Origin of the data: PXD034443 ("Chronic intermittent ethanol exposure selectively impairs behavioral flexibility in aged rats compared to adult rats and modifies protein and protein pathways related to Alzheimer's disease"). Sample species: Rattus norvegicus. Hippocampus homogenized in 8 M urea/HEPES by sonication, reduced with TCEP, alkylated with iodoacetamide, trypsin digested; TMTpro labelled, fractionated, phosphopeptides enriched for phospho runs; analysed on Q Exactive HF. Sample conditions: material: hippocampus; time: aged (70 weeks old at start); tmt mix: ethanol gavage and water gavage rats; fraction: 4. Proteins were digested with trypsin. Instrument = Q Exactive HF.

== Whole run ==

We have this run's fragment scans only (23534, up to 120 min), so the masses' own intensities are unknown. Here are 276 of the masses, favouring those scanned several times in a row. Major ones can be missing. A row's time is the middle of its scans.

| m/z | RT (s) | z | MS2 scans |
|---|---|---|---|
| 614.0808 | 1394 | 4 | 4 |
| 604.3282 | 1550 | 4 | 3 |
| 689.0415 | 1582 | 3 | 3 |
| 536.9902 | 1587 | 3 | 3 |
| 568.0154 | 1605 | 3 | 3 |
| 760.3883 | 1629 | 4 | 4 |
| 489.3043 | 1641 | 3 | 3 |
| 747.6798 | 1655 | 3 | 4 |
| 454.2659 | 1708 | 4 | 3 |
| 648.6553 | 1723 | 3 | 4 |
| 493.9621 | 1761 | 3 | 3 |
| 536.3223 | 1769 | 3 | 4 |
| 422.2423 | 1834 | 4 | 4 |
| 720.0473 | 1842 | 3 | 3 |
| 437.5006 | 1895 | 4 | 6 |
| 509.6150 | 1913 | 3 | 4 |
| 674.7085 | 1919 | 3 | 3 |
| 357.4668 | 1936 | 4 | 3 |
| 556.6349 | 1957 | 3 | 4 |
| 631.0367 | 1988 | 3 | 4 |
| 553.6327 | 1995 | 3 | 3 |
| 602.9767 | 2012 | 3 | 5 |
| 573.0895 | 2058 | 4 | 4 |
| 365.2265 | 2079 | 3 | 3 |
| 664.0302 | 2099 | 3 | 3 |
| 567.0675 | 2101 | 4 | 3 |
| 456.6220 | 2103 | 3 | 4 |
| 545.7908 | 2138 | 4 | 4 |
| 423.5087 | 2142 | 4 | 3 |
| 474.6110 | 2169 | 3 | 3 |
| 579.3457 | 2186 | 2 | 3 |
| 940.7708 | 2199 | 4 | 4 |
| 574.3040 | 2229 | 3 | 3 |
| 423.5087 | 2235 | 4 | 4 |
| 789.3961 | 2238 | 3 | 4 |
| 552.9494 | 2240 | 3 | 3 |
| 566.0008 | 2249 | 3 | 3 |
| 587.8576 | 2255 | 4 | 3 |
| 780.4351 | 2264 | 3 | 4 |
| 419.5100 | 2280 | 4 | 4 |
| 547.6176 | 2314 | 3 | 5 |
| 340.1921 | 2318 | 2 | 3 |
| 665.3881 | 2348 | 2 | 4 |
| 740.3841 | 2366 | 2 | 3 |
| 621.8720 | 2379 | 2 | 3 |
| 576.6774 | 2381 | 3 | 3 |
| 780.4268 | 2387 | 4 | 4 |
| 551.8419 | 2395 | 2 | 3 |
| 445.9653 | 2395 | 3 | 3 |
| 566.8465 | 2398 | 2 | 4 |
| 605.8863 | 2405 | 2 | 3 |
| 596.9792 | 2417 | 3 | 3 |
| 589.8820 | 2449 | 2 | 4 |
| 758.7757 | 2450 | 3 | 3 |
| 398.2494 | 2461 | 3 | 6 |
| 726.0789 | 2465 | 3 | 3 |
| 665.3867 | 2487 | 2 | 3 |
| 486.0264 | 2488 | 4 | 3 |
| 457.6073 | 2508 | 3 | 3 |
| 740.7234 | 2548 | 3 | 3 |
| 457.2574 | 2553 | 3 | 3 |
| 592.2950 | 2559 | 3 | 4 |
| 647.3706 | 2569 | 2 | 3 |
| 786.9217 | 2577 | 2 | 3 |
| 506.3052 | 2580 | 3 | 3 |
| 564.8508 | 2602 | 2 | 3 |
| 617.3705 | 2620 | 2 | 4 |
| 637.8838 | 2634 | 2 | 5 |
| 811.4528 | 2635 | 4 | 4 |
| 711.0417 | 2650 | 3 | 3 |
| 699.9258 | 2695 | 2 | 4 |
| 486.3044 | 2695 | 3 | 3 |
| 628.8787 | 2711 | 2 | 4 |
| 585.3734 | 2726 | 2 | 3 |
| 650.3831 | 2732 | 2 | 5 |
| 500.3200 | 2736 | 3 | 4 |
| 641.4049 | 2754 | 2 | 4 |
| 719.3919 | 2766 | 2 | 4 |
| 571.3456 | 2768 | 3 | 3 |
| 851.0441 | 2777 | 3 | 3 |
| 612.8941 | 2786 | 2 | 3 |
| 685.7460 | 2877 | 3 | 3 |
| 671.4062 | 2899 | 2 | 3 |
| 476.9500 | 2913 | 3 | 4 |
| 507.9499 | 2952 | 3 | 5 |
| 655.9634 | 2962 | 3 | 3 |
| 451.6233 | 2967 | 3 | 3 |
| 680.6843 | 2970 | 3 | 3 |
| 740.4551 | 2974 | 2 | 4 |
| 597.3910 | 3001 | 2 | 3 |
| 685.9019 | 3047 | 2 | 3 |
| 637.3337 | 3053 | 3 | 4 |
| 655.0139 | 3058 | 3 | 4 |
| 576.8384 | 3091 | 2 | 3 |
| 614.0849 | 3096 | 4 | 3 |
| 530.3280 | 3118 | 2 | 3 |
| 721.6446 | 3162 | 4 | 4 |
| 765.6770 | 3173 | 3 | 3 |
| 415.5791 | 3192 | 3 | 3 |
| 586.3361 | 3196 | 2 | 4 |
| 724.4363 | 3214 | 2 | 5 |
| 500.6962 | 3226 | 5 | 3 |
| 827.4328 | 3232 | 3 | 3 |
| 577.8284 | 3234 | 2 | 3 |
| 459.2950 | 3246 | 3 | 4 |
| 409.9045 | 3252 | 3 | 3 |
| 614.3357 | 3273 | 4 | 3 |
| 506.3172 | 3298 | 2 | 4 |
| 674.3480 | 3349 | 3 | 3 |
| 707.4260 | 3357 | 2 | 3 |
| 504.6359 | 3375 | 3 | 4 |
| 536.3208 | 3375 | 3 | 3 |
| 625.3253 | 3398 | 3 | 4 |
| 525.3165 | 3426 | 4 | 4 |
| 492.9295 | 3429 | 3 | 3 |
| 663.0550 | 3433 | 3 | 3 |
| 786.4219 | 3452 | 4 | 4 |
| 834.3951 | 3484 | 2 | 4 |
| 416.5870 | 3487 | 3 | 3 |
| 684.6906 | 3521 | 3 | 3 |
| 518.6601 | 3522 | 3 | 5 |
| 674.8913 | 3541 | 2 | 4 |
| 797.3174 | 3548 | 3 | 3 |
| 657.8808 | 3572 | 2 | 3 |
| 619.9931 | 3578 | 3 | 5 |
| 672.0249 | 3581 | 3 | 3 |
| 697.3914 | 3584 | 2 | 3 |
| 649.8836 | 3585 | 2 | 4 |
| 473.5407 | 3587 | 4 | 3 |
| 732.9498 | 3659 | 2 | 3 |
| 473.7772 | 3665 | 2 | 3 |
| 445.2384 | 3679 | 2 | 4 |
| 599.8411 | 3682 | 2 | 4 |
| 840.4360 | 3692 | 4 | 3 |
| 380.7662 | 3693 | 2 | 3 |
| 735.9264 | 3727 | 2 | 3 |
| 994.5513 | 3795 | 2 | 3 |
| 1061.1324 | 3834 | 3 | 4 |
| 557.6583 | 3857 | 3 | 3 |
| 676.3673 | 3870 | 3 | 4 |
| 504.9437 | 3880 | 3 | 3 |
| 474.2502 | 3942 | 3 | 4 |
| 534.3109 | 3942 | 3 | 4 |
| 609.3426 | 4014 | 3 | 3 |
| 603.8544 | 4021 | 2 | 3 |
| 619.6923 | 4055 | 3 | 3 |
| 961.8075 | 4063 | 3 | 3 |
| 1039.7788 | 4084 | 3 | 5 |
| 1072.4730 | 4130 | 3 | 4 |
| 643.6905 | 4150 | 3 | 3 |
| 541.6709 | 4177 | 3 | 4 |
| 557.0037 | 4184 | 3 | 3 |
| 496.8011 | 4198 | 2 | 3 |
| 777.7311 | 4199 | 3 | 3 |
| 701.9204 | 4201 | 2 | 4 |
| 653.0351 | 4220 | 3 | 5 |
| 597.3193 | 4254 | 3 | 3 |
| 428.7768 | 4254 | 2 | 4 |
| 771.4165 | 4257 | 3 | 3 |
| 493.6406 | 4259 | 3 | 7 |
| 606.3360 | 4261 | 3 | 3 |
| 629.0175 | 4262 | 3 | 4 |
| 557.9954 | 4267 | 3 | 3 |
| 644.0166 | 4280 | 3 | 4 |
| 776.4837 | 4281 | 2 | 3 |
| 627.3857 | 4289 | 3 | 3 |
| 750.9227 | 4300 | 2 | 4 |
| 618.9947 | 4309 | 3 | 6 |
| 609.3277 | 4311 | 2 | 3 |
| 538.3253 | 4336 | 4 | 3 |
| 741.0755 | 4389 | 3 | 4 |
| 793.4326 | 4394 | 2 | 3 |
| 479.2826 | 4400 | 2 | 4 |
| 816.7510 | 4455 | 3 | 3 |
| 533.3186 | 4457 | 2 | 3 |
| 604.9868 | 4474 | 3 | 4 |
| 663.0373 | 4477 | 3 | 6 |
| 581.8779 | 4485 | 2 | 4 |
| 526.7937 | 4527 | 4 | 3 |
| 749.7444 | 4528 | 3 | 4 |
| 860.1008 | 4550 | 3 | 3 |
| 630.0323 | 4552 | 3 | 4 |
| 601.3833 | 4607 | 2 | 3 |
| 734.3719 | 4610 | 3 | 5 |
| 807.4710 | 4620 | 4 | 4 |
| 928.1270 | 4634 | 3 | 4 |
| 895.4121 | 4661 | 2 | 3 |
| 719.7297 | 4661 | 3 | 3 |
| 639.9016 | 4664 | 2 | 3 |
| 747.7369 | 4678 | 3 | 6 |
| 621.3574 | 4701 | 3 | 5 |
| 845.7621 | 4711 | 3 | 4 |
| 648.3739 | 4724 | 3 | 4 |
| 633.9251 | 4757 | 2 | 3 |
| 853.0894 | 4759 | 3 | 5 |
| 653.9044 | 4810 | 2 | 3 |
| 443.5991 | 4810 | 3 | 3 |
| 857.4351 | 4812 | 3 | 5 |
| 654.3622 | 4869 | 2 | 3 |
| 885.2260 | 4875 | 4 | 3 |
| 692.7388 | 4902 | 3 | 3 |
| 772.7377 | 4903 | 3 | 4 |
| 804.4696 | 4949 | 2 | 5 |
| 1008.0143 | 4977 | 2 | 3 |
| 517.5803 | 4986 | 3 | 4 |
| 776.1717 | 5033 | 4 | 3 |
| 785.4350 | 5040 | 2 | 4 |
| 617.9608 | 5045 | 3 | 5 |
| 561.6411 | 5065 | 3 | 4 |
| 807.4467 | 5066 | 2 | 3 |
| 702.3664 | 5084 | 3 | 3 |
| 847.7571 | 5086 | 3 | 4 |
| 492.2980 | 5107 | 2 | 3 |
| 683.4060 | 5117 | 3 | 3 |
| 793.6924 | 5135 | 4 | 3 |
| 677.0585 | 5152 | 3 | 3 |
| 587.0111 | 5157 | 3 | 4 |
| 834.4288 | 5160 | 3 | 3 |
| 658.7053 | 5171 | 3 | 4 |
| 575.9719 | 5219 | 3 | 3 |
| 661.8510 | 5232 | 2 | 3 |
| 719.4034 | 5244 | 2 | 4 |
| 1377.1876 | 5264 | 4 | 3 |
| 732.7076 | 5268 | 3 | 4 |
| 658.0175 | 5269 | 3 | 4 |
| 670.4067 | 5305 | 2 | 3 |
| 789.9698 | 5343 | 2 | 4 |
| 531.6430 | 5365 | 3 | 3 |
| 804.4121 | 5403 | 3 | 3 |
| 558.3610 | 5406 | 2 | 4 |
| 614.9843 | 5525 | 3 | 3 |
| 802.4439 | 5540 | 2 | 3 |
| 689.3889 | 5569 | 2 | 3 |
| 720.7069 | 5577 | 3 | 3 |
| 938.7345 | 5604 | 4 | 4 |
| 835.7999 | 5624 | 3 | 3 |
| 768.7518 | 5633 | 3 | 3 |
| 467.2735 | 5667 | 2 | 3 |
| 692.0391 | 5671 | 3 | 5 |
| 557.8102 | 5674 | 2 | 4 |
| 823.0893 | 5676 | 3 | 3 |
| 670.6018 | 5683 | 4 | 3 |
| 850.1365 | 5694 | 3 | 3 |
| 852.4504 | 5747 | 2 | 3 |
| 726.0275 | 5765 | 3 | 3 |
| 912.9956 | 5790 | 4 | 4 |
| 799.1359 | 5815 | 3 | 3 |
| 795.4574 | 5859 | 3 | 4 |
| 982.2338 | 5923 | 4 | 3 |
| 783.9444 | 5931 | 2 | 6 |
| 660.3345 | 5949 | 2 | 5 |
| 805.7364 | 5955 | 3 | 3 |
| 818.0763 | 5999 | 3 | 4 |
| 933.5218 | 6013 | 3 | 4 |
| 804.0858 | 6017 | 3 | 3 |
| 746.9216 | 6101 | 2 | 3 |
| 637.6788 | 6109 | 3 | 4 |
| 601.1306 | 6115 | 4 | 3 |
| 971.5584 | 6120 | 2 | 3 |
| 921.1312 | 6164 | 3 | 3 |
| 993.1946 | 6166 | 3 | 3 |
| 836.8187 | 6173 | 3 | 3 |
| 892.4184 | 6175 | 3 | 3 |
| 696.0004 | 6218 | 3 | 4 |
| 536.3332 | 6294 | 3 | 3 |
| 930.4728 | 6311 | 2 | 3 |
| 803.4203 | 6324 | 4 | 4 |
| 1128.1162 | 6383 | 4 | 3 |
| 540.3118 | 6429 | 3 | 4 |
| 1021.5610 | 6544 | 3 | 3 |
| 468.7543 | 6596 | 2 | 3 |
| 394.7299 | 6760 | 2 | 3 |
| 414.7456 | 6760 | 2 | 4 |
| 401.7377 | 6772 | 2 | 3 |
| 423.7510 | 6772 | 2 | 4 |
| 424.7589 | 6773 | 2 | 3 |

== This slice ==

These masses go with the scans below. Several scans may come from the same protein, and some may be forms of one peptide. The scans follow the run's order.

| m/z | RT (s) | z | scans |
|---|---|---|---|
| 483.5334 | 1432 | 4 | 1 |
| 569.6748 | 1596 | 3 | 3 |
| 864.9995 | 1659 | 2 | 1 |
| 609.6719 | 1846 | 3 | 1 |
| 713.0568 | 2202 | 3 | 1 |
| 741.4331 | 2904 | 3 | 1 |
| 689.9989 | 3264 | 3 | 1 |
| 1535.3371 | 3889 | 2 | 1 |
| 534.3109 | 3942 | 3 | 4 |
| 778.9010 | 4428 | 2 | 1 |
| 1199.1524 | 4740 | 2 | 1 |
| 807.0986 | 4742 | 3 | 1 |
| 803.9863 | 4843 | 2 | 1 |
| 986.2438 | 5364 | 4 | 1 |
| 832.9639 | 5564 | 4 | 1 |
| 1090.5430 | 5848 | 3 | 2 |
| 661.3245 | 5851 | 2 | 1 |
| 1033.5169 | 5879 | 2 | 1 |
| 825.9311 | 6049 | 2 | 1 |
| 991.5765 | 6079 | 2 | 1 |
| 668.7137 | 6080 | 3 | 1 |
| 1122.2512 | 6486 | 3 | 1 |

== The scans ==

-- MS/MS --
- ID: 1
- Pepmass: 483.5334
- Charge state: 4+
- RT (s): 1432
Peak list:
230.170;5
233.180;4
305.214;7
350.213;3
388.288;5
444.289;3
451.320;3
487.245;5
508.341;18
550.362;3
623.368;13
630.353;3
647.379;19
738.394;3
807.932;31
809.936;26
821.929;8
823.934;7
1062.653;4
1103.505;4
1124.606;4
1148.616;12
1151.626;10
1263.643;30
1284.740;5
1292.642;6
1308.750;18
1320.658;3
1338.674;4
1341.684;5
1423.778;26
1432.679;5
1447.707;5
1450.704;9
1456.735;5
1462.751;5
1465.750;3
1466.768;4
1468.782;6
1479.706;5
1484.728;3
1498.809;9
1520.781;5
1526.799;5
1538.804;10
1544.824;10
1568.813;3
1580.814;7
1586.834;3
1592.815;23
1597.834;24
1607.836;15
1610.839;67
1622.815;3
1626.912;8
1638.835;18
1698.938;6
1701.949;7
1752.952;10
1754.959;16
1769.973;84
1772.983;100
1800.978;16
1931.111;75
Fragment annotation: y1 = 451.320; y2 = 508.341; y3 = 623.368; y4 = 738.394; y6 = 1284.740; b3 = 647.379; b6 = 1308.750; b7 = 1423.778; b3-NH3 = 630.353; b4-NH3 = 1062.653; parent = 1931.111; whole tag = 305.214
Best candidate: (tmtpro)-RADK(tmtpro)NDDGK(tmtpro)
Assignment confidence: fairly confident
Source protein: N-terminal EF-hand calcium-binding protein 2 (Necab2, F1LQY6) (or a close relative)

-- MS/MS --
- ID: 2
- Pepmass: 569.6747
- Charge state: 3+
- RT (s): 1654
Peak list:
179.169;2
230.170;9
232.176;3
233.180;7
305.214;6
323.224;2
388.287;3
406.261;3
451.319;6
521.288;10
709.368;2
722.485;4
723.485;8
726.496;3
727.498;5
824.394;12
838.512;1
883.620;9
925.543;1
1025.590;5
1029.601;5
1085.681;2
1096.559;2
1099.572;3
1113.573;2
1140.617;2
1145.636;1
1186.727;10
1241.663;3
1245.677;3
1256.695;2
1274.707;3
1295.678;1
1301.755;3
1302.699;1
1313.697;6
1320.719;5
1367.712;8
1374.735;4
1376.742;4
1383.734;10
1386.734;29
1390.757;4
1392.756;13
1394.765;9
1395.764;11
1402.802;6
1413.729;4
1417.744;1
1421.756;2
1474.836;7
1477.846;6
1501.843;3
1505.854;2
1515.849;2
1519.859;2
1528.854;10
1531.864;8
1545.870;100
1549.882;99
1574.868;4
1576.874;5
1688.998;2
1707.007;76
Fragment annotation: y1 = 451.319; y2 = 883.620; y4 = 1085.681; y5 = 1186.727; y6 = 1301.755; b1 = 406.261; b2 = 521.288; b4 = 709.368; b5 = 824.394; b6 = 1256.695; parent = 1707.007; whole tag = 305.214
Best candidate: (tmtpro)-TDTSDK(tmtpro)K(tmtpro)
Assignment confidence: fairly confident
Source protein: 14-3-3 protein theta (Ywhaq, P68255)

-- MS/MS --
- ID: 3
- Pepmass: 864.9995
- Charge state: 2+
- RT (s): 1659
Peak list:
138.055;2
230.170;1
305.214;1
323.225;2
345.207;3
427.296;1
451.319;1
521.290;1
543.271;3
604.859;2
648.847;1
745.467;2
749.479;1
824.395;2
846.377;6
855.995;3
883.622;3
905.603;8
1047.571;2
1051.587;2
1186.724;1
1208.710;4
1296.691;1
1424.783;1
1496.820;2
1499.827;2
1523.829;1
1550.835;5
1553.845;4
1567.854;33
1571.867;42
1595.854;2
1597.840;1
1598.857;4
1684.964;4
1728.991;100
Fragment annotation: y1 = 451.319; y2 = 883.622; y5 = 1208.710; y5++ = 604.859; b2 = 521.290; b5 = 846.377; parent-H2O++ = 855.995; parent = 1728.991; whole tag = 305.214
Best candidate: (tmtpro)-TDTSDK(tmtpro)K(tmtpro), carrying a sodium ion in place of a proton (+21.982 Da) at an undetermined site
Assignment confidence: tentative
Source protein: 14-3-3 protein theta (Ywhaq, P68255), if the peptide is right

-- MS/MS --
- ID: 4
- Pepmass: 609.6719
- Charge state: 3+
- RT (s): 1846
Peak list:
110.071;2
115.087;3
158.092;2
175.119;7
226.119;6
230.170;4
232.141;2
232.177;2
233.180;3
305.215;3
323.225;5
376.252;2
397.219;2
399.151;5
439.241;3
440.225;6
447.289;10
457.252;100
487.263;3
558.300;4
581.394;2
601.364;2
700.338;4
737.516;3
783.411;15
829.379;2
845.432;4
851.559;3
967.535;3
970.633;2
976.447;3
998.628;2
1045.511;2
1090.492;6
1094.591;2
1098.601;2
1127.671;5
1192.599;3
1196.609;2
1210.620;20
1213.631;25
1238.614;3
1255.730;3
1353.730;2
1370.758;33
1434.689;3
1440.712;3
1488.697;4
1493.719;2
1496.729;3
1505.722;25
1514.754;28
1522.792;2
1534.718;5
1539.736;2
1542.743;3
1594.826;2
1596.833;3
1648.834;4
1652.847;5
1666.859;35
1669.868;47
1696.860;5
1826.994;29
Fragment annotation: y1 = 175.119; y2 = 232.141; y4 = 457.252; y6 = 700.338; y7 = 829.379; y8 = 976.447; y9 = 1090.492; b1 = 737.516; b2 = 851.559; b3 = 998.628; b4 = 1127.671; b5 = 1255.730; b6 = 1370.758; y1-NH3 = 158.092; y4-H2O = 439.241; y4-NH3 = 440.225; b6-NH3 = 1353.730; a3 = 970.633; parent = 1826.994; whole tag = 305.215
Best candidate: (tmtpro)-K(tmtpro)NFEQDPQGR
Assignment confidence: confident
Source protein: Netrin receptor UNC5D (Unc5d, F1LW30)

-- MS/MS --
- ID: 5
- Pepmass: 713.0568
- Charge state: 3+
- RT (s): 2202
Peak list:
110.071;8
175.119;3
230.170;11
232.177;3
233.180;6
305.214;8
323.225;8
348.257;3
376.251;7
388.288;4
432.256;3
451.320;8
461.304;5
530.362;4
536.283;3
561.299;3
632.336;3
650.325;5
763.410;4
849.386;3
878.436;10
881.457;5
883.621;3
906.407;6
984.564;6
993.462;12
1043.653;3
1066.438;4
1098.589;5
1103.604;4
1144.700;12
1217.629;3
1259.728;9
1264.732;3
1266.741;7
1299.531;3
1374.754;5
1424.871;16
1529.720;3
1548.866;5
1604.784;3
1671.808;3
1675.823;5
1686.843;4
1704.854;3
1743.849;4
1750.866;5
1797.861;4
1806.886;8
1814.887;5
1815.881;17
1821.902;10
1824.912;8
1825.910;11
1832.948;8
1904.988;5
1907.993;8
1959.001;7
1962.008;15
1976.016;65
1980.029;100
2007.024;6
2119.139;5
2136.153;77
Fragment annotation: y1 = 451.320; y2 = 883.621; y3 = 1043.653; y4 = 1144.700; y5 = 1259.728; y6 = 1374.754; y9++ = 881.457; b1 = 376.251; b2 = 536.283; b3 = 650.325; b4 = 763.410; b5 = 878.436; b6 = 993.462; b9 = 1686.843; a1 = 348.257; whole tag = 305.214
Best candidate: (tmtpro)-AC(cam)NLDDTC(cam)K(tmtpro)K(tmtpro)
Assignment confidence: fairly confident
Source protein: GDNF family receptor alpha-1 (Gfra1, Q62997)

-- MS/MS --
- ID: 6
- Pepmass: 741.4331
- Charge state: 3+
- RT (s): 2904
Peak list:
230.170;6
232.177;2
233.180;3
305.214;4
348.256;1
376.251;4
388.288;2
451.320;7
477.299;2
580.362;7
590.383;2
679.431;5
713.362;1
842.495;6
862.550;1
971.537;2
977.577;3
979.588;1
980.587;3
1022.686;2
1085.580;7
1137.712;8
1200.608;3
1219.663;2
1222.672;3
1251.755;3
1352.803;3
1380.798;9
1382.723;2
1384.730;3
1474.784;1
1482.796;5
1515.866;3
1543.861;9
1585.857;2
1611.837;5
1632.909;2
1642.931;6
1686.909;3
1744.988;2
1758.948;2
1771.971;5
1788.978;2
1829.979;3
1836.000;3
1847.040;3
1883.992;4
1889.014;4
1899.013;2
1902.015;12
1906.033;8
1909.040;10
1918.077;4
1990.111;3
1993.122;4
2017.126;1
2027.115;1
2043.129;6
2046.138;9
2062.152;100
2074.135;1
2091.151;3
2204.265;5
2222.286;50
Fragment annotation: y1 = 451.320; y2 = 580.362; y3 = 679.431; y4 = 842.495; y5 = 971.537; y6 = 1085.580; y7 = 1200.608; y8 = 1632.909; y10 = 1847.040; b1 = 376.251; b2 = 477.299; b3 = 590.383; b4 = 1022.686; b5 = 1137.712; b6 = 1251.755; b7 = 1380.798; b8 = 1543.861; b9 = 1642.931; b10 = 1771.971; a1 = 348.256; a7 = 1352.803; a8 = 1515.866; parent = 2222.286; whole tag = 305.214
Best candidate: (tmtpro)-ATLK(tmtpro)DNEYVEK(tmtpro)
Assignment confidence: confident
Source protein: Exopolyphosphatase PRUNE1 (Prune1, Q6AYG3)

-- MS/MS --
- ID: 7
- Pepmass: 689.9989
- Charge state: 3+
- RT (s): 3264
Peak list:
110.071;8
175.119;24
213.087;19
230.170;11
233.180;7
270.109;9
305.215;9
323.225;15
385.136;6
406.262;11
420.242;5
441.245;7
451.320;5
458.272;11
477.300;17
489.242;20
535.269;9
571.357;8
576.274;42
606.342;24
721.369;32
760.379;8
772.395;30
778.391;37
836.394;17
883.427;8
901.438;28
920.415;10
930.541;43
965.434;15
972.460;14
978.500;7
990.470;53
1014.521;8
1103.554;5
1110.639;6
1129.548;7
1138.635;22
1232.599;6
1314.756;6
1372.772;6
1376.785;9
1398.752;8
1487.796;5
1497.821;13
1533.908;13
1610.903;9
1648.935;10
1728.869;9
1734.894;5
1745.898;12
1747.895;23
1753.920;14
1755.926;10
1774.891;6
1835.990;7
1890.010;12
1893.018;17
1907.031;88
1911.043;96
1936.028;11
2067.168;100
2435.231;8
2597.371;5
Fragment annotation: y1 = 175.119; y4 = 489.242; y5 = 576.274; y7 = 836.394; y8 = 965.434; b1 = 406.262; b2 = 477.300; b3 = 606.342; b4 = 721.369; b5 = 778.391; b7 = 990.470; b8 = 1103.554; b9 = 1232.599; y7-CH4SO = 772.395; y8-CH4SO = 901.438; y9-CH4SO = 1014.521; y10-CH4SO = 1129.548; b5-H2O = 760.379; b7-H2O = 972.460; int(DGP) = 270.109; int(DGPD) = 385.136; whole tag = 305.215
Best candidate: (tmtpro)-TAEDGPDLEM(ox)LSGQER
Assignment confidence: confident
Source protein: Peptidyl-prolyl cis-trans isomerase FKBP8 (Fkbp8, Q3B7U9)
Likely co-fragmented peptide: (tmtpro)-DDNGK(tmtpro)PYVLPSVR [z=3] - y4 = 458.272; b2 = 535.269; y5 = 571.357; y8 = 930.541; b5 = 1138.635; b7 = 1398.752; b8 = 1497.821; y11 = 1533.908; b9 = 1610.903; y12 = 1648.935

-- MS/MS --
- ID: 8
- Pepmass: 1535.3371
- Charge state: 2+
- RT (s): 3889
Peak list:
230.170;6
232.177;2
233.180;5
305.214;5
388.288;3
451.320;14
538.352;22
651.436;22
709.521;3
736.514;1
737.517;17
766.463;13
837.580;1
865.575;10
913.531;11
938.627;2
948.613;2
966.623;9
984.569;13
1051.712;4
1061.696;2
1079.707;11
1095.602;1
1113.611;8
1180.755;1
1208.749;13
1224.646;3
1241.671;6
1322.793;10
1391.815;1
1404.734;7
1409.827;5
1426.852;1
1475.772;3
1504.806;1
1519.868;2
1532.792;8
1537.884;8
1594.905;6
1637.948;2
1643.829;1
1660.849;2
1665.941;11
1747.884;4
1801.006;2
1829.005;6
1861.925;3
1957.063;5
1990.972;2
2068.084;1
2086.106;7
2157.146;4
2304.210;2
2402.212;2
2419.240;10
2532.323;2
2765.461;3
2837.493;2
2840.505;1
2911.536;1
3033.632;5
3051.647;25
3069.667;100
Fragment annotation: y1 = 451.320; y2 = 538.352; y3 = 651.436; y4 = 766.463; y5 = 913.531; y6 = 984.569; y7 = 1113.611; y8 = 1241.671; y9 = 1404.734; y10 = 1475.772; y11 = 1532.792; y12 = 1660.849; y13 = 1747.884; y14 = 1861.925; y15 = 1990.972; b1 = 737.517; b2 = 865.575; b3 = 966.623; b4 = 1079.707; b5 = 1208.749; b6 = 1322.793; b7 = 1409.827; b8 = 1537.884; b9 = 1594.905; b10 = 1665.941; b11 = 1829.005; b12 = 1957.063; b13 = 2086.106; b14 = 2157.146; b15 = 2304.210; b16 = 2419.240; b17 = 2532.323; y7-H2O = 1095.602; y8-NH3 = 1224.646; y12-NH3 = 1643.829; b3-H2O = 948.613; b4-H2O = 1061.696; b7-H2O = 1391.815; b8-H2O = 1519.868; b13-H2O = 2068.084; b16-NH3 = 2402.212; a1 = 709.521; a2 = 837.580; a3 = 938.627; a4 = 1051.712; a5 = 1180.755; a10 = 1637.948; a11 = 1801.006; parent = 3069.667; whole tag = 305.214
Best candidate: (tmtpro)-K(tmtpro)QTIENSQGAYQEAFDISK(tmtpro)
Assignment confidence: confident
Source protein: 14-3-3 protein theta (Ywhaq, P68255)

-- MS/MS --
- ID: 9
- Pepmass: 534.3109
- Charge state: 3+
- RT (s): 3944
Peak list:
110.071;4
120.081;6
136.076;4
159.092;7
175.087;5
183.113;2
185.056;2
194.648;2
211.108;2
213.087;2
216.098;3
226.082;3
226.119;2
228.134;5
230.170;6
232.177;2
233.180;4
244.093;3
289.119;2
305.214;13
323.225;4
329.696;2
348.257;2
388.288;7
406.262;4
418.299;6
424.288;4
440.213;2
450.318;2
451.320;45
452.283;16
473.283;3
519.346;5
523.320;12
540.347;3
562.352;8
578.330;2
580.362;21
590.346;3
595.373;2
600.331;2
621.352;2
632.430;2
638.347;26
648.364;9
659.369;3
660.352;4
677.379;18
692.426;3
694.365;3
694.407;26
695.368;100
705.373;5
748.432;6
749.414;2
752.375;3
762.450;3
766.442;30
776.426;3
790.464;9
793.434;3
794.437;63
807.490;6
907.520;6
Fragment annotation: y1 = 451.320; y2 = 580.362; y3 = 694.407; y4 = 807.490; b1 = 452.283; b2 = 523.320; b3 = 638.347; b4 = 695.368; b5 = 794.437; b6 = 907.520; y2-H2O = 562.352; y3-NH3 = 677.379; y4-NH3 = 790.464; y6-H2O++ = 473.283; b5-H2O = 776.426; a1 = 424.288; a5 = 766.442; int(NE-CO) = 216.098; int(NE-H2O) = 226.082; int(LN) = 228.134; int(NE) = 244.093; immonium F = 120.081; whole tag = 305.214
Best candidate: (tmtpro)-FADGVLNEK(tmtpro)
Assignment confidence: confident
Source protein: N-terminal EF-hand calcium-binding protein 2 (Necab2, F1LQY6)

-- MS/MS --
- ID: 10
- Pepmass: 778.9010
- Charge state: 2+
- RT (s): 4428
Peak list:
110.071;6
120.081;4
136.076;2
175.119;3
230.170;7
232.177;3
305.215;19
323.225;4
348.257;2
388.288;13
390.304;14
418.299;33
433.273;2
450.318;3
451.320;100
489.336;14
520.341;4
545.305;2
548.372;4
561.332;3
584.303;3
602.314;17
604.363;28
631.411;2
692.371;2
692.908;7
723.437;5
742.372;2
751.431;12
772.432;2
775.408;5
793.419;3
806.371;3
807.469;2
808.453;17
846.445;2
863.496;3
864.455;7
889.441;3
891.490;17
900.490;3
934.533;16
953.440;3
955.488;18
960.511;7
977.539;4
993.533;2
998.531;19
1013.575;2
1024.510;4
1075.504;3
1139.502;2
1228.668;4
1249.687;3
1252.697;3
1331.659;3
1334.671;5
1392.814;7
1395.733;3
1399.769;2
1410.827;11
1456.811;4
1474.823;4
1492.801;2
Fragment annotation: y1 = 451.320; y2 = 602.314; y4 = 806.371; y5 = 953.440; y7 = 1139.502; b1 = 418.299; b2 = 489.336; b3 = 604.363; b4 = 751.431; b5 = 808.453; b6 = 955.488; y2-H2O = 584.303; y4-CH4SO = 742.372; y5-CH4SO = 889.441; y7-CH4SO = 1075.504; b6-CH4SO = 891.490; a1 = 390.304; a4 = 723.437; immonium F = 120.081; whole tag = 305.215
Best candidate: (tmtpro)-IADFGM(ox)C(triox)K(tmtpro)
Assignment confidence: tentative
Also possible: (tmtpro)-LADFGM(ox)C(triox)K(tmtpro) (tentative)
Source protein: Protein kinase C alpha type (Prkca, P05696) (or a close relative)

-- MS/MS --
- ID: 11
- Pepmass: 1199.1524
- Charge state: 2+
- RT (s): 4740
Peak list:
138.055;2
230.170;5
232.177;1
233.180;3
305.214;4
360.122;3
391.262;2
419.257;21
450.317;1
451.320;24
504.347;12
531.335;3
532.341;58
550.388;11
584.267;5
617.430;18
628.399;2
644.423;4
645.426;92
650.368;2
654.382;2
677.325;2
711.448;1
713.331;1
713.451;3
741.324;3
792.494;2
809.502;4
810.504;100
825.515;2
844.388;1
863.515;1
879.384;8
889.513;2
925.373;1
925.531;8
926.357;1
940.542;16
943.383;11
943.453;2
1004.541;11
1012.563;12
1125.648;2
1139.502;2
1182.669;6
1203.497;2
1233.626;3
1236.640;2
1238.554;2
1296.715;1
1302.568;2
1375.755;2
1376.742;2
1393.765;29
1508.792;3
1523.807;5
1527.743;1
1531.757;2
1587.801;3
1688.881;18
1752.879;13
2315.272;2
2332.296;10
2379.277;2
Fragment annotation: y1 = 451.320; y2 = 550.388; y3 = 713.451; y4 = 810.504; y5 = 925.531; y6 = 1012.563; y7 = 1125.648; y8 = 1182.669; y9 = 1296.715; y10 = 1393.765; y11 = 1508.792; y13 = 1752.879; b1 = 419.257; b2 = 532.341; b3 = 645.426; b5 = 889.513; b6 = 1004.541; b12 = 1587.801; y4-H2O = 792.494; y10-H2O = 1375.755; y10-NH3 = 1376.742; y13-CH4SO = 1688.881; b3-NH3 = 628.399; b5-CH4SO = 825.515; b6-CH4SO = 940.542; b12-CH4SO = 1523.807; a1 = 391.262; a2 = 504.347; a3 = 617.430; int(PM(ox)D) = 360.122; int(PNGLSD) = 584.267; whole tag = 305.214
Best candidate: (tmtpro)-NLIPM(ox)DPNGLSDPYVK(tmtpro)
Assignment confidence: confident
Source protein: Protein kinase C alpha type (Prkca, P05696) (or a close relative)

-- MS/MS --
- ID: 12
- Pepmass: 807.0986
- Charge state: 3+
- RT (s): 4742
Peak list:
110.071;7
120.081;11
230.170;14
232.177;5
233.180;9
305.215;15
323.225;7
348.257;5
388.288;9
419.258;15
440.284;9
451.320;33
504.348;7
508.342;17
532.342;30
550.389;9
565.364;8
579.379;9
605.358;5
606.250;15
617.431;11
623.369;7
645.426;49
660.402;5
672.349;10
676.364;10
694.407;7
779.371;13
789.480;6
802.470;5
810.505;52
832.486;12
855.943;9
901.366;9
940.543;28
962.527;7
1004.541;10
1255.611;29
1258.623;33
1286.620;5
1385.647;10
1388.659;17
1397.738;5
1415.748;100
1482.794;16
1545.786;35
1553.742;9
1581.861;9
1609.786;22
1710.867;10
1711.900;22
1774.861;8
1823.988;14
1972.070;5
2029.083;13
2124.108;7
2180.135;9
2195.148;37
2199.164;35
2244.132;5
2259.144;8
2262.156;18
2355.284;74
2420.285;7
Fragment annotation: y1 = 451.320; y2 = 550.389; y4 = 810.505; y10 = 1415.748; y13 = 1774.861; b1 = 419.258; b2 = 532.342; b3 = 645.426; b6 = 1004.541; b12 = 1609.786; y10-H2O = 1397.738; y13-CH4SO = 1710.867; b6-CH4SO = 940.543; b12-CH4SO = 1545.786; a2 = 504.348; a3 = 617.431; int(PNGLSD(na)) = 606.250; whole tag = 305.215
Best candidate: (tmtpro)-NLIPM(ox)DPNGLSDPYVK(tmtpro) plus a sodium ion in place of a proton (+21.982 Da), site not determined
Assignment confidence: doubtful
Also possible: (tmtpro)-NLIP(ox)MDPNGLSDPYVK(tmtpro) and a sodium ion in place of a proton (+21.982 Da), position not fixed by the fragments (doubtful)
Source protein: Protein kinase C alpha type (Prkca, P05696) (or a close relative), if the peptide is right

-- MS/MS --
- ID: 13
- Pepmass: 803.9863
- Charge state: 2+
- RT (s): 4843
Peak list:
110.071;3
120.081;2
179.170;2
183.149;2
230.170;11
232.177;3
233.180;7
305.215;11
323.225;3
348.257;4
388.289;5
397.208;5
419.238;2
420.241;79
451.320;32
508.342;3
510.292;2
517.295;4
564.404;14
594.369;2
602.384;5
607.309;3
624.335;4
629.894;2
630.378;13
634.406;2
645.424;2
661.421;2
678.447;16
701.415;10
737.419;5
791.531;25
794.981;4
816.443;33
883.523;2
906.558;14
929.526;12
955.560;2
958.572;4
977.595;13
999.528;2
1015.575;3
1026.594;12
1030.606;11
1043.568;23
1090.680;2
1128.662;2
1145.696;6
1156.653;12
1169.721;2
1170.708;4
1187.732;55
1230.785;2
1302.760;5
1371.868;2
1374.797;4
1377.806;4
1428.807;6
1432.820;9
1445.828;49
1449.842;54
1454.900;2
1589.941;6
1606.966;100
Fragment annotation: y1 = 451.320; y2 = 564.404; y3 = 678.447; y4 = 791.531; y5 = 906.558; y6 = 977.595; y7 = 1090.680; y8 = 1187.732; y8++ = 594.369; b1 = 420.241; b2 = 517.295; b3 = 630.378; b4 = 701.415; b5 = 816.443; b6 = 929.526; b7 = 1043.568; b8 = 1156.653; y3-NH3 = 661.421; y8-H2O = 1169.721; y8-NH3 = 1170.708; a3 = 602.384; a7 = 1015.575; a8 = 1128.662; parent-H2O++ = 794.981; parent = 1606.966; int(PLAD) = 397.208; int(PLADL) = 510.292; int(PLADLN) = 624.335; whole tag = 305.215
Best candidate: (tmtpro)-DPLADLNIK(tmtpro)
Assignment confidence: confident
Source protein: Clathrin coat assembly protein AP180 (Snap91, Q05140)

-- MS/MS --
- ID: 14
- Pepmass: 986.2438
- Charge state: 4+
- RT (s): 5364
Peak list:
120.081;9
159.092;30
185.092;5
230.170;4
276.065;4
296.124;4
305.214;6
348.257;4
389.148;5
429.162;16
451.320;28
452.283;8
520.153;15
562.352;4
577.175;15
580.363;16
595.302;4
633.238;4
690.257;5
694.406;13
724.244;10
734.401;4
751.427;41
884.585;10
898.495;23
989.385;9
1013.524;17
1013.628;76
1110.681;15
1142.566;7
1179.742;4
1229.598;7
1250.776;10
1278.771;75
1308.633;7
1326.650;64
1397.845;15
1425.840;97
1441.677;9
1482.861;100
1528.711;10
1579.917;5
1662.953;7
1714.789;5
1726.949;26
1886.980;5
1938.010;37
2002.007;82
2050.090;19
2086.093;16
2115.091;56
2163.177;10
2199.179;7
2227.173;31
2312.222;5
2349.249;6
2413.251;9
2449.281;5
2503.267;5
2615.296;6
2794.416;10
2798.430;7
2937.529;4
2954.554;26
Fragment annotation: y1 = 451.320; y2 = 580.363; y3 = 694.406; y4 = 751.427; y5 = 898.495; y6 = 1013.524; y7 = 1142.566; y8 = 1229.598; y9 = 1326.650; y10 = 1441.677; y11 = 1528.711; y12 = 1714.789; b1 = 452.283; b2 = 884.585; b3 = 1013.628; b4 = 1110.681; b6 = 1278.771; b7 = 1425.840; b8 = 1482.861; b9 = 1579.917; b10 = 1726.949; b11 = 1886.980; b12 = 2002.007; b13 = 2115.091; y2-H2O = 562.352; y4-NH3 = 734.401; y9-H2O = 1308.633; b10-CH4SO = 1662.953; b12-CH4SO = 1938.010; a6 = 1250.776; a7 = 1397.845; int(PS) = 185.092; int(C(cam)D) = 276.065; int(C(cam)DL) = 389.148; int(DPSE) = 429.162; int(PM(ox)C(cam)D) = 520.153; int(PM(ox)C(cam)DL) = 633.238; immonium F = 120.081; immonium W = 159.092; whole tag = 305.214
Best candidate: (tmtpro)-FK(tmtpro)EPPAFGPM(ox)C(cam)DLLWSDPSEDFGNEK(tmtpro)
Assignment confidence: confident
Source protein: Serine/threonine-protein phosphatase 2B catalytic subunit beta isoform (Ppp3cb, P20651)

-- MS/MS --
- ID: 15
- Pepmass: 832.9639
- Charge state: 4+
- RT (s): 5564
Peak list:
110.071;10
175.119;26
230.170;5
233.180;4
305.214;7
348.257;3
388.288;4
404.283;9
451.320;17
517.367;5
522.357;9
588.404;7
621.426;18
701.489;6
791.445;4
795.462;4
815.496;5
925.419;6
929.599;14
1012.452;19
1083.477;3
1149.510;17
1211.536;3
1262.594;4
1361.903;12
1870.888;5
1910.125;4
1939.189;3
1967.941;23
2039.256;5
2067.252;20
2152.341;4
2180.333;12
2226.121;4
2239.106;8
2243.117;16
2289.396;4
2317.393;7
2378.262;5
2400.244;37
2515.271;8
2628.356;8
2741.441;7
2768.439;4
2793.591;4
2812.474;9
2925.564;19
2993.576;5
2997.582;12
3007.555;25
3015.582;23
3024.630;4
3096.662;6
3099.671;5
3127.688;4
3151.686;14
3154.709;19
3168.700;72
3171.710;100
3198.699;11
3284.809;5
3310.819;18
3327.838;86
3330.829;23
Fragment annotation: nothing assigned
Best candidate: unidentified

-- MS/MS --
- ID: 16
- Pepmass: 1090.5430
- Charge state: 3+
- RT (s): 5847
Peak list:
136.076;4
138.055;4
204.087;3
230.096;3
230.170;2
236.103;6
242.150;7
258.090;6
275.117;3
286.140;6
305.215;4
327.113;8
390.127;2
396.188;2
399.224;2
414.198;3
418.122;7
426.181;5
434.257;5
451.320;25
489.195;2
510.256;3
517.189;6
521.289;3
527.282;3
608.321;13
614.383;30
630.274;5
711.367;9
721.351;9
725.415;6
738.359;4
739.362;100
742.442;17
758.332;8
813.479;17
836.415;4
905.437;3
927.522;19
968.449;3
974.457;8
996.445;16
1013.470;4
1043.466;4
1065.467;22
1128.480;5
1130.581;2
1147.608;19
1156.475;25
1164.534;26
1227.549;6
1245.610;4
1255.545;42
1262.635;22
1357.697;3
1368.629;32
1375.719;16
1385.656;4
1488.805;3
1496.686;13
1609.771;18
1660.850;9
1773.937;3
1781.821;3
Fragment annotation: y1 = 451.320; y2 = 614.383; y3 = 742.442; y4 = 813.479; y5 = 927.522; y7 = 1147.608; y8 = 1262.635; y9 = 1375.719; y10 = 1488.805; y12 = 1660.850; y13 = 1773.937; b1 = 434.257; b2 = 521.289; b3 = 608.321; b4 = 739.362; b5 = 836.415; b6 = 996.445; b7 = 1156.475; b8 = 1255.545; b9 = 1368.629; b10 = 1496.686; b11 = 1609.771; b13 = 1781.821; y3-NH3 = 725.415; y7-NH3 = 1130.581; y8-NH3 = 1245.610; y9-H2O = 1357.697; b4-H2O = 721.351; a4 = 711.367; a6 = 968.449; a7 = 1128.480; a8 = 1227.549; int(PC(cam)-CO) = 230.096; int(LQ) = 242.150; int(PC(cam)) = 258.090; int(LGD) = 286.140; int(LGDI) = 399.224; int(QLGD) = 414.198; int(PC(cam)C(cam)) = 418.122; int(PC(cam)C(cam)V) = 517.189; int(PC(cam)C(cam)VL) = 630.274; int(PC(cam)C(cam)VLQ) = 758.332; immonium Y = 136.076; whole tag = 305.215
Best candidate: (tmtpro)-ESSMPC(cam)C(cam)VLQLGDIIDGYNAQYK(tmtpro)
Assignment confidence: confident
Source protein: Manganese-dependent ADP-ribose/CDP-alcohol diphosphatase (Adprm, Q5M886)

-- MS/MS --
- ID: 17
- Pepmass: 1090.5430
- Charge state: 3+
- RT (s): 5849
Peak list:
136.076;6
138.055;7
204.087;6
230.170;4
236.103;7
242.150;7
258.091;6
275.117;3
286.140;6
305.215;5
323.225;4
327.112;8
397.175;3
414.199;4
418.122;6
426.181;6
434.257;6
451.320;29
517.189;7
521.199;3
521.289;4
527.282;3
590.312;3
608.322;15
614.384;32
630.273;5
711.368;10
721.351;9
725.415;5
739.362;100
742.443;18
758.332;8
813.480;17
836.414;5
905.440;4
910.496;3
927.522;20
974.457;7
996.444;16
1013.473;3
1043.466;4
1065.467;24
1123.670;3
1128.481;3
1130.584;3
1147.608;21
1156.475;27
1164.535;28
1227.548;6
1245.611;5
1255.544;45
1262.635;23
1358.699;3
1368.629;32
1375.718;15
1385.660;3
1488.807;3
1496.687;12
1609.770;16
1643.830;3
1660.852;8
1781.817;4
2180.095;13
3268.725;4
Same precursor as scan 16 and at about the same time. The peaks in common include scan 16's y3, y4, y5, y7, y8, y9, y10 and y12.
Fragment annotation: y1 = 451.320; y2 = 614.384; y3 = 742.443; y4 = 813.480; y5 = 927.522; y7 = 1147.608; y8 = 1262.635; y9 = 1375.718; y10 = 1488.807; y12 = 1660.852; b1 = 434.257; b2 = 521.289; b3 = 608.322; b4 = 739.362; b5 = 836.414; b6 = 996.444; b7 = 1156.475; b8 = 1255.544; b9 = 1368.629; b10 = 1496.687; b11 = 1609.770; b13 = 1781.817; y3-NH3 = 725.415; y5-NH3 = 910.496; y7-NH3 = 1130.584; y8-NH3 = 1245.611; y9-NH3 = 1358.699; y12-NH3 = 1643.830; b3-H2O = 590.312; b4-H2O = 721.351; a4 = 711.368; a7 = 1128.481; a8 = 1227.548; int(LQ) = 242.150; int(PC(cam)) = 258.091; int(LGD) = 286.140; int(QLGD) = 414.199; int(PC(cam)C(cam)) = 418.122; int(PC(cam)C(cam)V) = 517.189; int(PC(cam)C(cam)VL) = 630.273; int(PC(cam)C(cam)VLQ) = 758.332; immonium Y = 136.076; whole tag = 305.215
Best candidate: (tmtpro)-ESSMPC(cam)C(cam)VLQLGDIIDGYNAQYK(tmtpro)
Assignment confidence: confident
Source protein: Manganese-dependent ADP-ribose/CDP-alcohol diphosphatase (Adprm, Q5M886)

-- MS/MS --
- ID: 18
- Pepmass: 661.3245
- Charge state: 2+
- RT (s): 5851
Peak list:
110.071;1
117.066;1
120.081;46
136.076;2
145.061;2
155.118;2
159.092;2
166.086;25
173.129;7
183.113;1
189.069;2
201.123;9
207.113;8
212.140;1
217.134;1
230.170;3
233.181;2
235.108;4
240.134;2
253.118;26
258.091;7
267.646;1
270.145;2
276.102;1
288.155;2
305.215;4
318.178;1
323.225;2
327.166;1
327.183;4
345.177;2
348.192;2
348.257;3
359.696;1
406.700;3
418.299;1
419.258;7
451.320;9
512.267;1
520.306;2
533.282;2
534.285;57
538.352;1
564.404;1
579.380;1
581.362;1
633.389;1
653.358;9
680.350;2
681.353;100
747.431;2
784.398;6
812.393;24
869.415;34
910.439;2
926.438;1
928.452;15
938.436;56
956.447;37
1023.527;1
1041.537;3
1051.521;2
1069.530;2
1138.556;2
Fragment annotation: y1 = 166.086; y2 = 253.118; b1 = 419.258; b2 = 534.285; b3 = 681.353; b4 = 812.393; b5 = 869.415; b6 = 956.447; b7 = 1069.530; y2-H2O = 235.108; y3-H2O = 348.192; b6-H2O = 938.436; b7-H2O = 1051.521; b8-H2O = 1138.556; a3 = 653.358; a4 = 784.398; a6 = 928.452; a7 = 1041.537; int(GS-CO) = 117.066; int(GS) = 145.061; int(SL-CO) = 173.129; int(SL-H2O) = 183.113; int(MG) = 189.069; int(SL) = 201.123; int(MGS-H2O) = 258.091; int(SLS-H2O) = 270.145; int(MGS) = 276.102; int(SLS) = 288.155; int(GSLS) = 345.177; immonium F = 120.081; whole tag = 305.215
Best candidate: (tmtpro)-NDFMGSLSF
Assignment confidence: confident
Source protein: Protein kinase C alpha type (Prkca, P05696) (or a close relative)

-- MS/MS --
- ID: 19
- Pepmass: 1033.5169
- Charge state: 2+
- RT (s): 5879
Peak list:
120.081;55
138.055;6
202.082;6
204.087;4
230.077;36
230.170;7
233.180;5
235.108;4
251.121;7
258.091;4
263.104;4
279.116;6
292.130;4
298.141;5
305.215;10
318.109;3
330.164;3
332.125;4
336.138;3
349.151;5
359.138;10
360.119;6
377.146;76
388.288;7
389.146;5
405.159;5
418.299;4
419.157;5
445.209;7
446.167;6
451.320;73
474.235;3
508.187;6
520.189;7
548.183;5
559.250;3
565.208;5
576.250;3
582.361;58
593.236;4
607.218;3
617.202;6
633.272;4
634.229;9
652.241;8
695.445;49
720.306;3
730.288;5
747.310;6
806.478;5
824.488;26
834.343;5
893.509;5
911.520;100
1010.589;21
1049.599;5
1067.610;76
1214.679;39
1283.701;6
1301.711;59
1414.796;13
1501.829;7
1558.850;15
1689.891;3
Fragment annotation: y1 = 451.320; y2 = 582.361; y3 = 695.445; y4 = 824.488; y5 = 911.520; y6 = 1010.589; y7 = 1067.610; y8 = 1214.679; y9 = 1301.711; y10 = 1414.796; y11 = 1501.829; y12 = 1558.850; y13 = 1689.891; b2 = 230.077; b3 = 377.146; b4 = 508.187; b5 = 565.208; b6 = 652.241; y4-H2O = 806.478; y5-H2O = 893.509; y7-H2O = 1049.599; y9-H2O = 1283.701; b3-H2O = 359.138; b3-NH3 = 360.119; b5-NH3 = 548.183; b6-H2O = 634.229; b7-H2O = 747.310; b8-H2O = 834.343; a2 = 202.082; a3 = 349.151; int(SF) = 235.108; int(FM-CO) = 251.121; int(DF) = 263.104; int(FM) = 279.116; int(SFG) = 292.130; int(SEL) = 330.164; int(FMG) = 336.138; immonium F = 120.081; whole tag = 305.215
Best candidate: NDFMGSLSFGVSELMK(tmtpro)
Assignment confidence: confident
Source protein: Protein kinase C alpha type (Prkca, P05696)

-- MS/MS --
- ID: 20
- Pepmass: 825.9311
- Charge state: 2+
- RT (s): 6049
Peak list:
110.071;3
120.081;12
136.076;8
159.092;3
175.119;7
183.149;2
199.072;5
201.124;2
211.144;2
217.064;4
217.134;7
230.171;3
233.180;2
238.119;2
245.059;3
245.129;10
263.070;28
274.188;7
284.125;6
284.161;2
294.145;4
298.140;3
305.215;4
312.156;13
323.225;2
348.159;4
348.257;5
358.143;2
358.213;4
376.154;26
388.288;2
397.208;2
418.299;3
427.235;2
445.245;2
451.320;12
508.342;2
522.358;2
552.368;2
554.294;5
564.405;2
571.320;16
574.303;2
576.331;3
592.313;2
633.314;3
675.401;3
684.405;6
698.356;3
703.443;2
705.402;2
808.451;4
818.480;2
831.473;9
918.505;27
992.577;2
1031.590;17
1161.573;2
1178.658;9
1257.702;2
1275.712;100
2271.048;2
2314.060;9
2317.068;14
Fragment annotation: y1 = 175.119; y2 = 274.188; y5 = 571.320; y6 = 684.405; y7 = 831.473; y8 = 918.505; y9 = 1031.590; y10 = 1178.658; y11 = 1275.712; b2 = 263.070; b3 = 376.154; y5-NH3 = 554.294; y11-H2O = 1257.702; b2-CH4SO = 199.072; b2-H2O = 245.059; b3-CH4SO = 312.156; b3-H2O = 358.143; a3 = 348.159; int(IP-CO) = 183.149; int(LS) = 201.124; int(IP) = 211.144; int(PF-CO) = 217.134; int(PF) = 245.129; int(PAE) = 298.140; int(IPF) = 358.213; int(PAEV) = 397.208; int(PFLS) = 445.245; int(PFLSF) = 592.313; int(PFLSFL) = 705.402; immonium F = 120.081
Best candidate: M(ox)DIPFLSFLPAEVR
Assignment confidence: confident
Source protein: NADH dehydrogenase [ubiquinone] 1 alpha subcomplex subunit 13 (Yjefn3, A0ABK0LD16)

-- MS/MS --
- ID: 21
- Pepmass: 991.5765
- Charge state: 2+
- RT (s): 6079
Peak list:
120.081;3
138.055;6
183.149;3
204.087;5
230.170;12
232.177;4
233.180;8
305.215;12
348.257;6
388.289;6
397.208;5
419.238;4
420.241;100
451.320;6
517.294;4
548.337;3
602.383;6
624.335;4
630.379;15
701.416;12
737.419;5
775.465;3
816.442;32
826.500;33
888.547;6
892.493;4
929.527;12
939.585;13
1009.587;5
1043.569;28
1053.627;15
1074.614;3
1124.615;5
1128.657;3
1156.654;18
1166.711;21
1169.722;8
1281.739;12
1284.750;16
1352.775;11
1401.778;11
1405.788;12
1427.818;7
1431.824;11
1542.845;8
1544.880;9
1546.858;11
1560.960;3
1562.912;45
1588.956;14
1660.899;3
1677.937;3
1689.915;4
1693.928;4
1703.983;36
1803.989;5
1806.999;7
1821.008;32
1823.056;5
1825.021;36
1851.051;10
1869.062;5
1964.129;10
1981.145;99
Compared with scan 13, the neutral mass is about 375.18 Da heavier. Shared peaks include that scan's b1, b2, b3, b4, b5, b6, b7 and b8. Moved by the same mass: that scan's y1 to 826.500 (y4 here), y2 to 939.585 (y5 here), y3 to 1053.627 (y6 here), y4 to 1166.711 (y7 here), y5 to 1281.739 (y8 here).
Fragment annotation: y4 = 826.500; y5 = 939.585; y6 = 1053.627; y7 = 1166.711; y8 = 1281.739; y9 = 1352.775; y11 = 1562.912; b1 = 420.241; b2 = 517.294; b3 = 630.379; b4 = 701.416; b5 = 816.442; b6 = 929.527; b7 = 1043.569; b8 = 1156.654; b9 = 1588.956; b10 = 1703.983; b11 = 1851.051; a3 = 602.383; a8 = 1128.657; a9 = 1560.960; a11 = 1823.056; int(PLAD) = 397.208; int(K(tmtpro)D) = 548.337; int(PLADLN) = 624.335; int(NIK(tmtpro)D) = 775.465; immonium F = 120.081; whole tag = 305.215
Best candidate: (tmtpro)-DPLADLNIK(tmtpro)DFL
Assignment confidence: confident
Source protein: Clathrin coat assembly protein AP180 (Snap91, Q05140)

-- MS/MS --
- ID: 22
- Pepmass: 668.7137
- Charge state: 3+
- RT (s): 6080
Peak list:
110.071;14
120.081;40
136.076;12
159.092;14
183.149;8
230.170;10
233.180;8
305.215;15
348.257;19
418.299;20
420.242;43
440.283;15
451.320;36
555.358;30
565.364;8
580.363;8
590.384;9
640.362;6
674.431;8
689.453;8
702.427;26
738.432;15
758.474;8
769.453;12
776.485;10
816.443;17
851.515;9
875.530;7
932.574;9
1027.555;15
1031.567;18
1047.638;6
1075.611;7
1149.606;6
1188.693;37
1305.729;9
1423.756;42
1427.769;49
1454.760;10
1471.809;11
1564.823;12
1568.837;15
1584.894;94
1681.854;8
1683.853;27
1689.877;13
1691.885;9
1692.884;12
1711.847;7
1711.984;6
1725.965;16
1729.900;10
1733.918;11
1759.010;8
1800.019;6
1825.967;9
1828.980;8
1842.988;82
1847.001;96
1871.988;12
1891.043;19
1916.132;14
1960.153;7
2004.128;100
Fragment annotation: nothing assigned
Best candidate: no confident match

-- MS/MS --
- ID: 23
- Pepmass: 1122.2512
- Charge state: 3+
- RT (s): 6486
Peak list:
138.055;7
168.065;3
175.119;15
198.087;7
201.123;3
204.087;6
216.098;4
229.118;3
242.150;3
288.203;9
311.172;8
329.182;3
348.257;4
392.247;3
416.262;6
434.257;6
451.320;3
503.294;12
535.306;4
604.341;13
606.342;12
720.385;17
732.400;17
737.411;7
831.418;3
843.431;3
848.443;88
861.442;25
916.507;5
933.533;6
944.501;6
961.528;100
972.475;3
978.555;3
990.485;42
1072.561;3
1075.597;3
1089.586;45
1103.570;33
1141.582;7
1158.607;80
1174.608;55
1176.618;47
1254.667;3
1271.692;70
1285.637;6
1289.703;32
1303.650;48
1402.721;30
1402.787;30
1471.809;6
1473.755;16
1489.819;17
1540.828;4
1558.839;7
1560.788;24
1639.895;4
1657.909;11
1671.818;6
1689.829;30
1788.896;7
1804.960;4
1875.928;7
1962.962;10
Fragment annotation: y1 = 175.119; y2 = 288.203; y3 = 416.262; y4 = 503.294; y5 = 604.341; y6 = 732.400; y7 = 861.442; y8 = 990.485; y9 = 1103.570; y10 = 1174.608; y11 = 1303.650; y12 = 1402.721; y13 = 1473.755; y14 = 1560.788; y15 = 1689.829; y16 = 1788.896; y17 = 1875.928; y18 = 1962.962; b1 = 434.257; b2 = 535.306; b3 = 606.342; b4 = 720.385; b5 = 848.443; b6 = 961.528; b7 = 1089.586; b8 = 1176.618; b9 = 1289.703; b10 = 1402.787; b11 = 1489.819; b14 = 1804.960; y7-H2O = 843.431; y8-H2O = 972.475; y11-H2O = 1285.637; y15-H2O = 1671.818; b5-NH3 = 831.418; b6-NH3 = 944.501; b7-NH3 = 1072.561; b8-H2O = 1158.607; b9-H2O = 1271.692; b11-H2O = 1471.809; b12-H2O = 1558.839; b13-H2O = 1657.909; a6 = 933.533; int(QS-H2O) = 198.087; int(SL) = 201.123; int(QS) = 216.098; int(VE) = 229.118; int(QI) = 242.150; int(IQS-H2O) = 311.172; int(IQS) = 329.182
Best candidate: (tmtpro)-ETANQIQSLLSSVESAVEAIEEQTSQIR
Assignment confidence: confident
Source protein: N-terminal EF-hand calcium-binding protein 2 (Necab2, F1LQY6)

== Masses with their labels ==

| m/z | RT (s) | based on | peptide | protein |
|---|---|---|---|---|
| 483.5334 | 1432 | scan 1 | (tmtpro)-RADK(tmtpro)NDDGK(tmtpro) | Necab2 (or a close relative) |
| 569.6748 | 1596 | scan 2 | (tmtpro)-TDTSDK(tmtpro)K(tmtpro) | Ywhaq |
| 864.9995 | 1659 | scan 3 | (tmtpro)-TDTSDK(tmtpro)K(tmtpro) with a sodium ion in place of a proton (+21.982 Da); the site is not settled (only a guess) | Ywhaq, if the peptide is right |
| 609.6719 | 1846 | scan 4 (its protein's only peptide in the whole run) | (tmtpro)-K(tmtpro)NFEQDPQGR | Unc5d (rests on one peptide) |
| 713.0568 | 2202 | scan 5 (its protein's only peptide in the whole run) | (tmtpro)-AC(cam)NLDDTC(cam)K(tmtpro)K(tmtpro) | Gfra1 (rests on one peptide) |
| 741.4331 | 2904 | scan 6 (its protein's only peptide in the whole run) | (tmtpro)-ATLK(tmtpro)DNEYVEK(tmtpro) | Prune1 (rests on one peptide) |
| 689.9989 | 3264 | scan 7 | (tmtpro)-TAEDGPDLEM(ox)LSGQER | Fkbp8 |
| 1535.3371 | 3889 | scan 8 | (tmtpro)-K(tmtpro)QTIENSQGAYQEAFDISK(tmtpro) | Ywhaq |
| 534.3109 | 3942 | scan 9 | (tmtpro)-FADGVLNEK(tmtpro) | Necab2 |
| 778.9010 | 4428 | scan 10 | (tmtpro)-IADFGM(ox)C(triox)K(tmtpro) (I or L uncertain) | Prkca (or a close relative) |
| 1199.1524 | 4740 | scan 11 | (tmtpro)-NLIPM(ox)DPNGLSDPYVK(tmtpro) | Prkca (or a close relative) |
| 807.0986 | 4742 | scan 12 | (tmtpro)-NLIPM(ox)DPNGLSDPYVK(tmtpro) with a sodium ion in place of a proton (+21.982 Da) (unlocalised) (only a guess) | Prkca (or a close relative), if the peptide is right |
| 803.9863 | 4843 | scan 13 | (tmtpro)-DPLADLNIK(tmtpro) | Snap91 |
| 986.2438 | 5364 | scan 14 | (tmtpro)-FK(tmtpro)EPPAFGPM(ox)C(cam)DLLWSDPSEDFGNEK(tmtpro) | Ppp3cb |
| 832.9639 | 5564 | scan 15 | unassigned | - |
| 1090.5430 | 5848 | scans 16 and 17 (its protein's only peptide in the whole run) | (tmtpro)-ESSMPC(cam)C(cam)VLQLGDIIDGYNAQYK(tmtpro) | Adprm (rests on one peptide) |
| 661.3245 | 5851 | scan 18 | (tmtpro)-NDFMGSLSF | Prkca (or a close relative) |
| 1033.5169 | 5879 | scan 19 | NDFMGSLSFGVSELMK(tmtpro) | Prkca |
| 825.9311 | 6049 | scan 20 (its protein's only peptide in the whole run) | M(ox)DIPFLSFLPAEVR | Yjefn3 (rests on one peptide) |
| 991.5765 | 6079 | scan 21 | (tmtpro)-DPLADLNIK(tmtpro)DFL | Snap91 |
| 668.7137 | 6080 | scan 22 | unassigned | - |
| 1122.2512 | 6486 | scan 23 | (tmtpro)-ETANQIQSLLSSVESAVEAIEEQTSQIR | Necab2 |

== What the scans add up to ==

- Scans 1, 9 and 23: 3 peptides of N-terminal EF-hand calcium-binding protein 2 (Necab2, F1LQY6). These scans cover residues 74-82, 92-100 and 175-202 of its 389 residues. 1 of the peptides could also come from a close relative.
- Scans 2 and 8: 2 peptides of 14-3-3 protein theta (Ywhaq, P68255). These scans cover residues 69-75 and 139-157 of its 245 residues. Scan 3 may belong here too.
- Scans 10, 11, 18 and 19: 4 peptides of Protein kinase C alpha type (Prkca, P05696). These scans cover residues 182-197, 253-268 and 479-486 of its 672 residues. 3 of the peptides could also come from a close relative. Scan 12 may belong here too.
- Scans 13 and 21: 2 peptides of Clathrin coat assembly protein AP180 (Snap91, Q05140). These scans cover residues 904-915 of its 915 residues.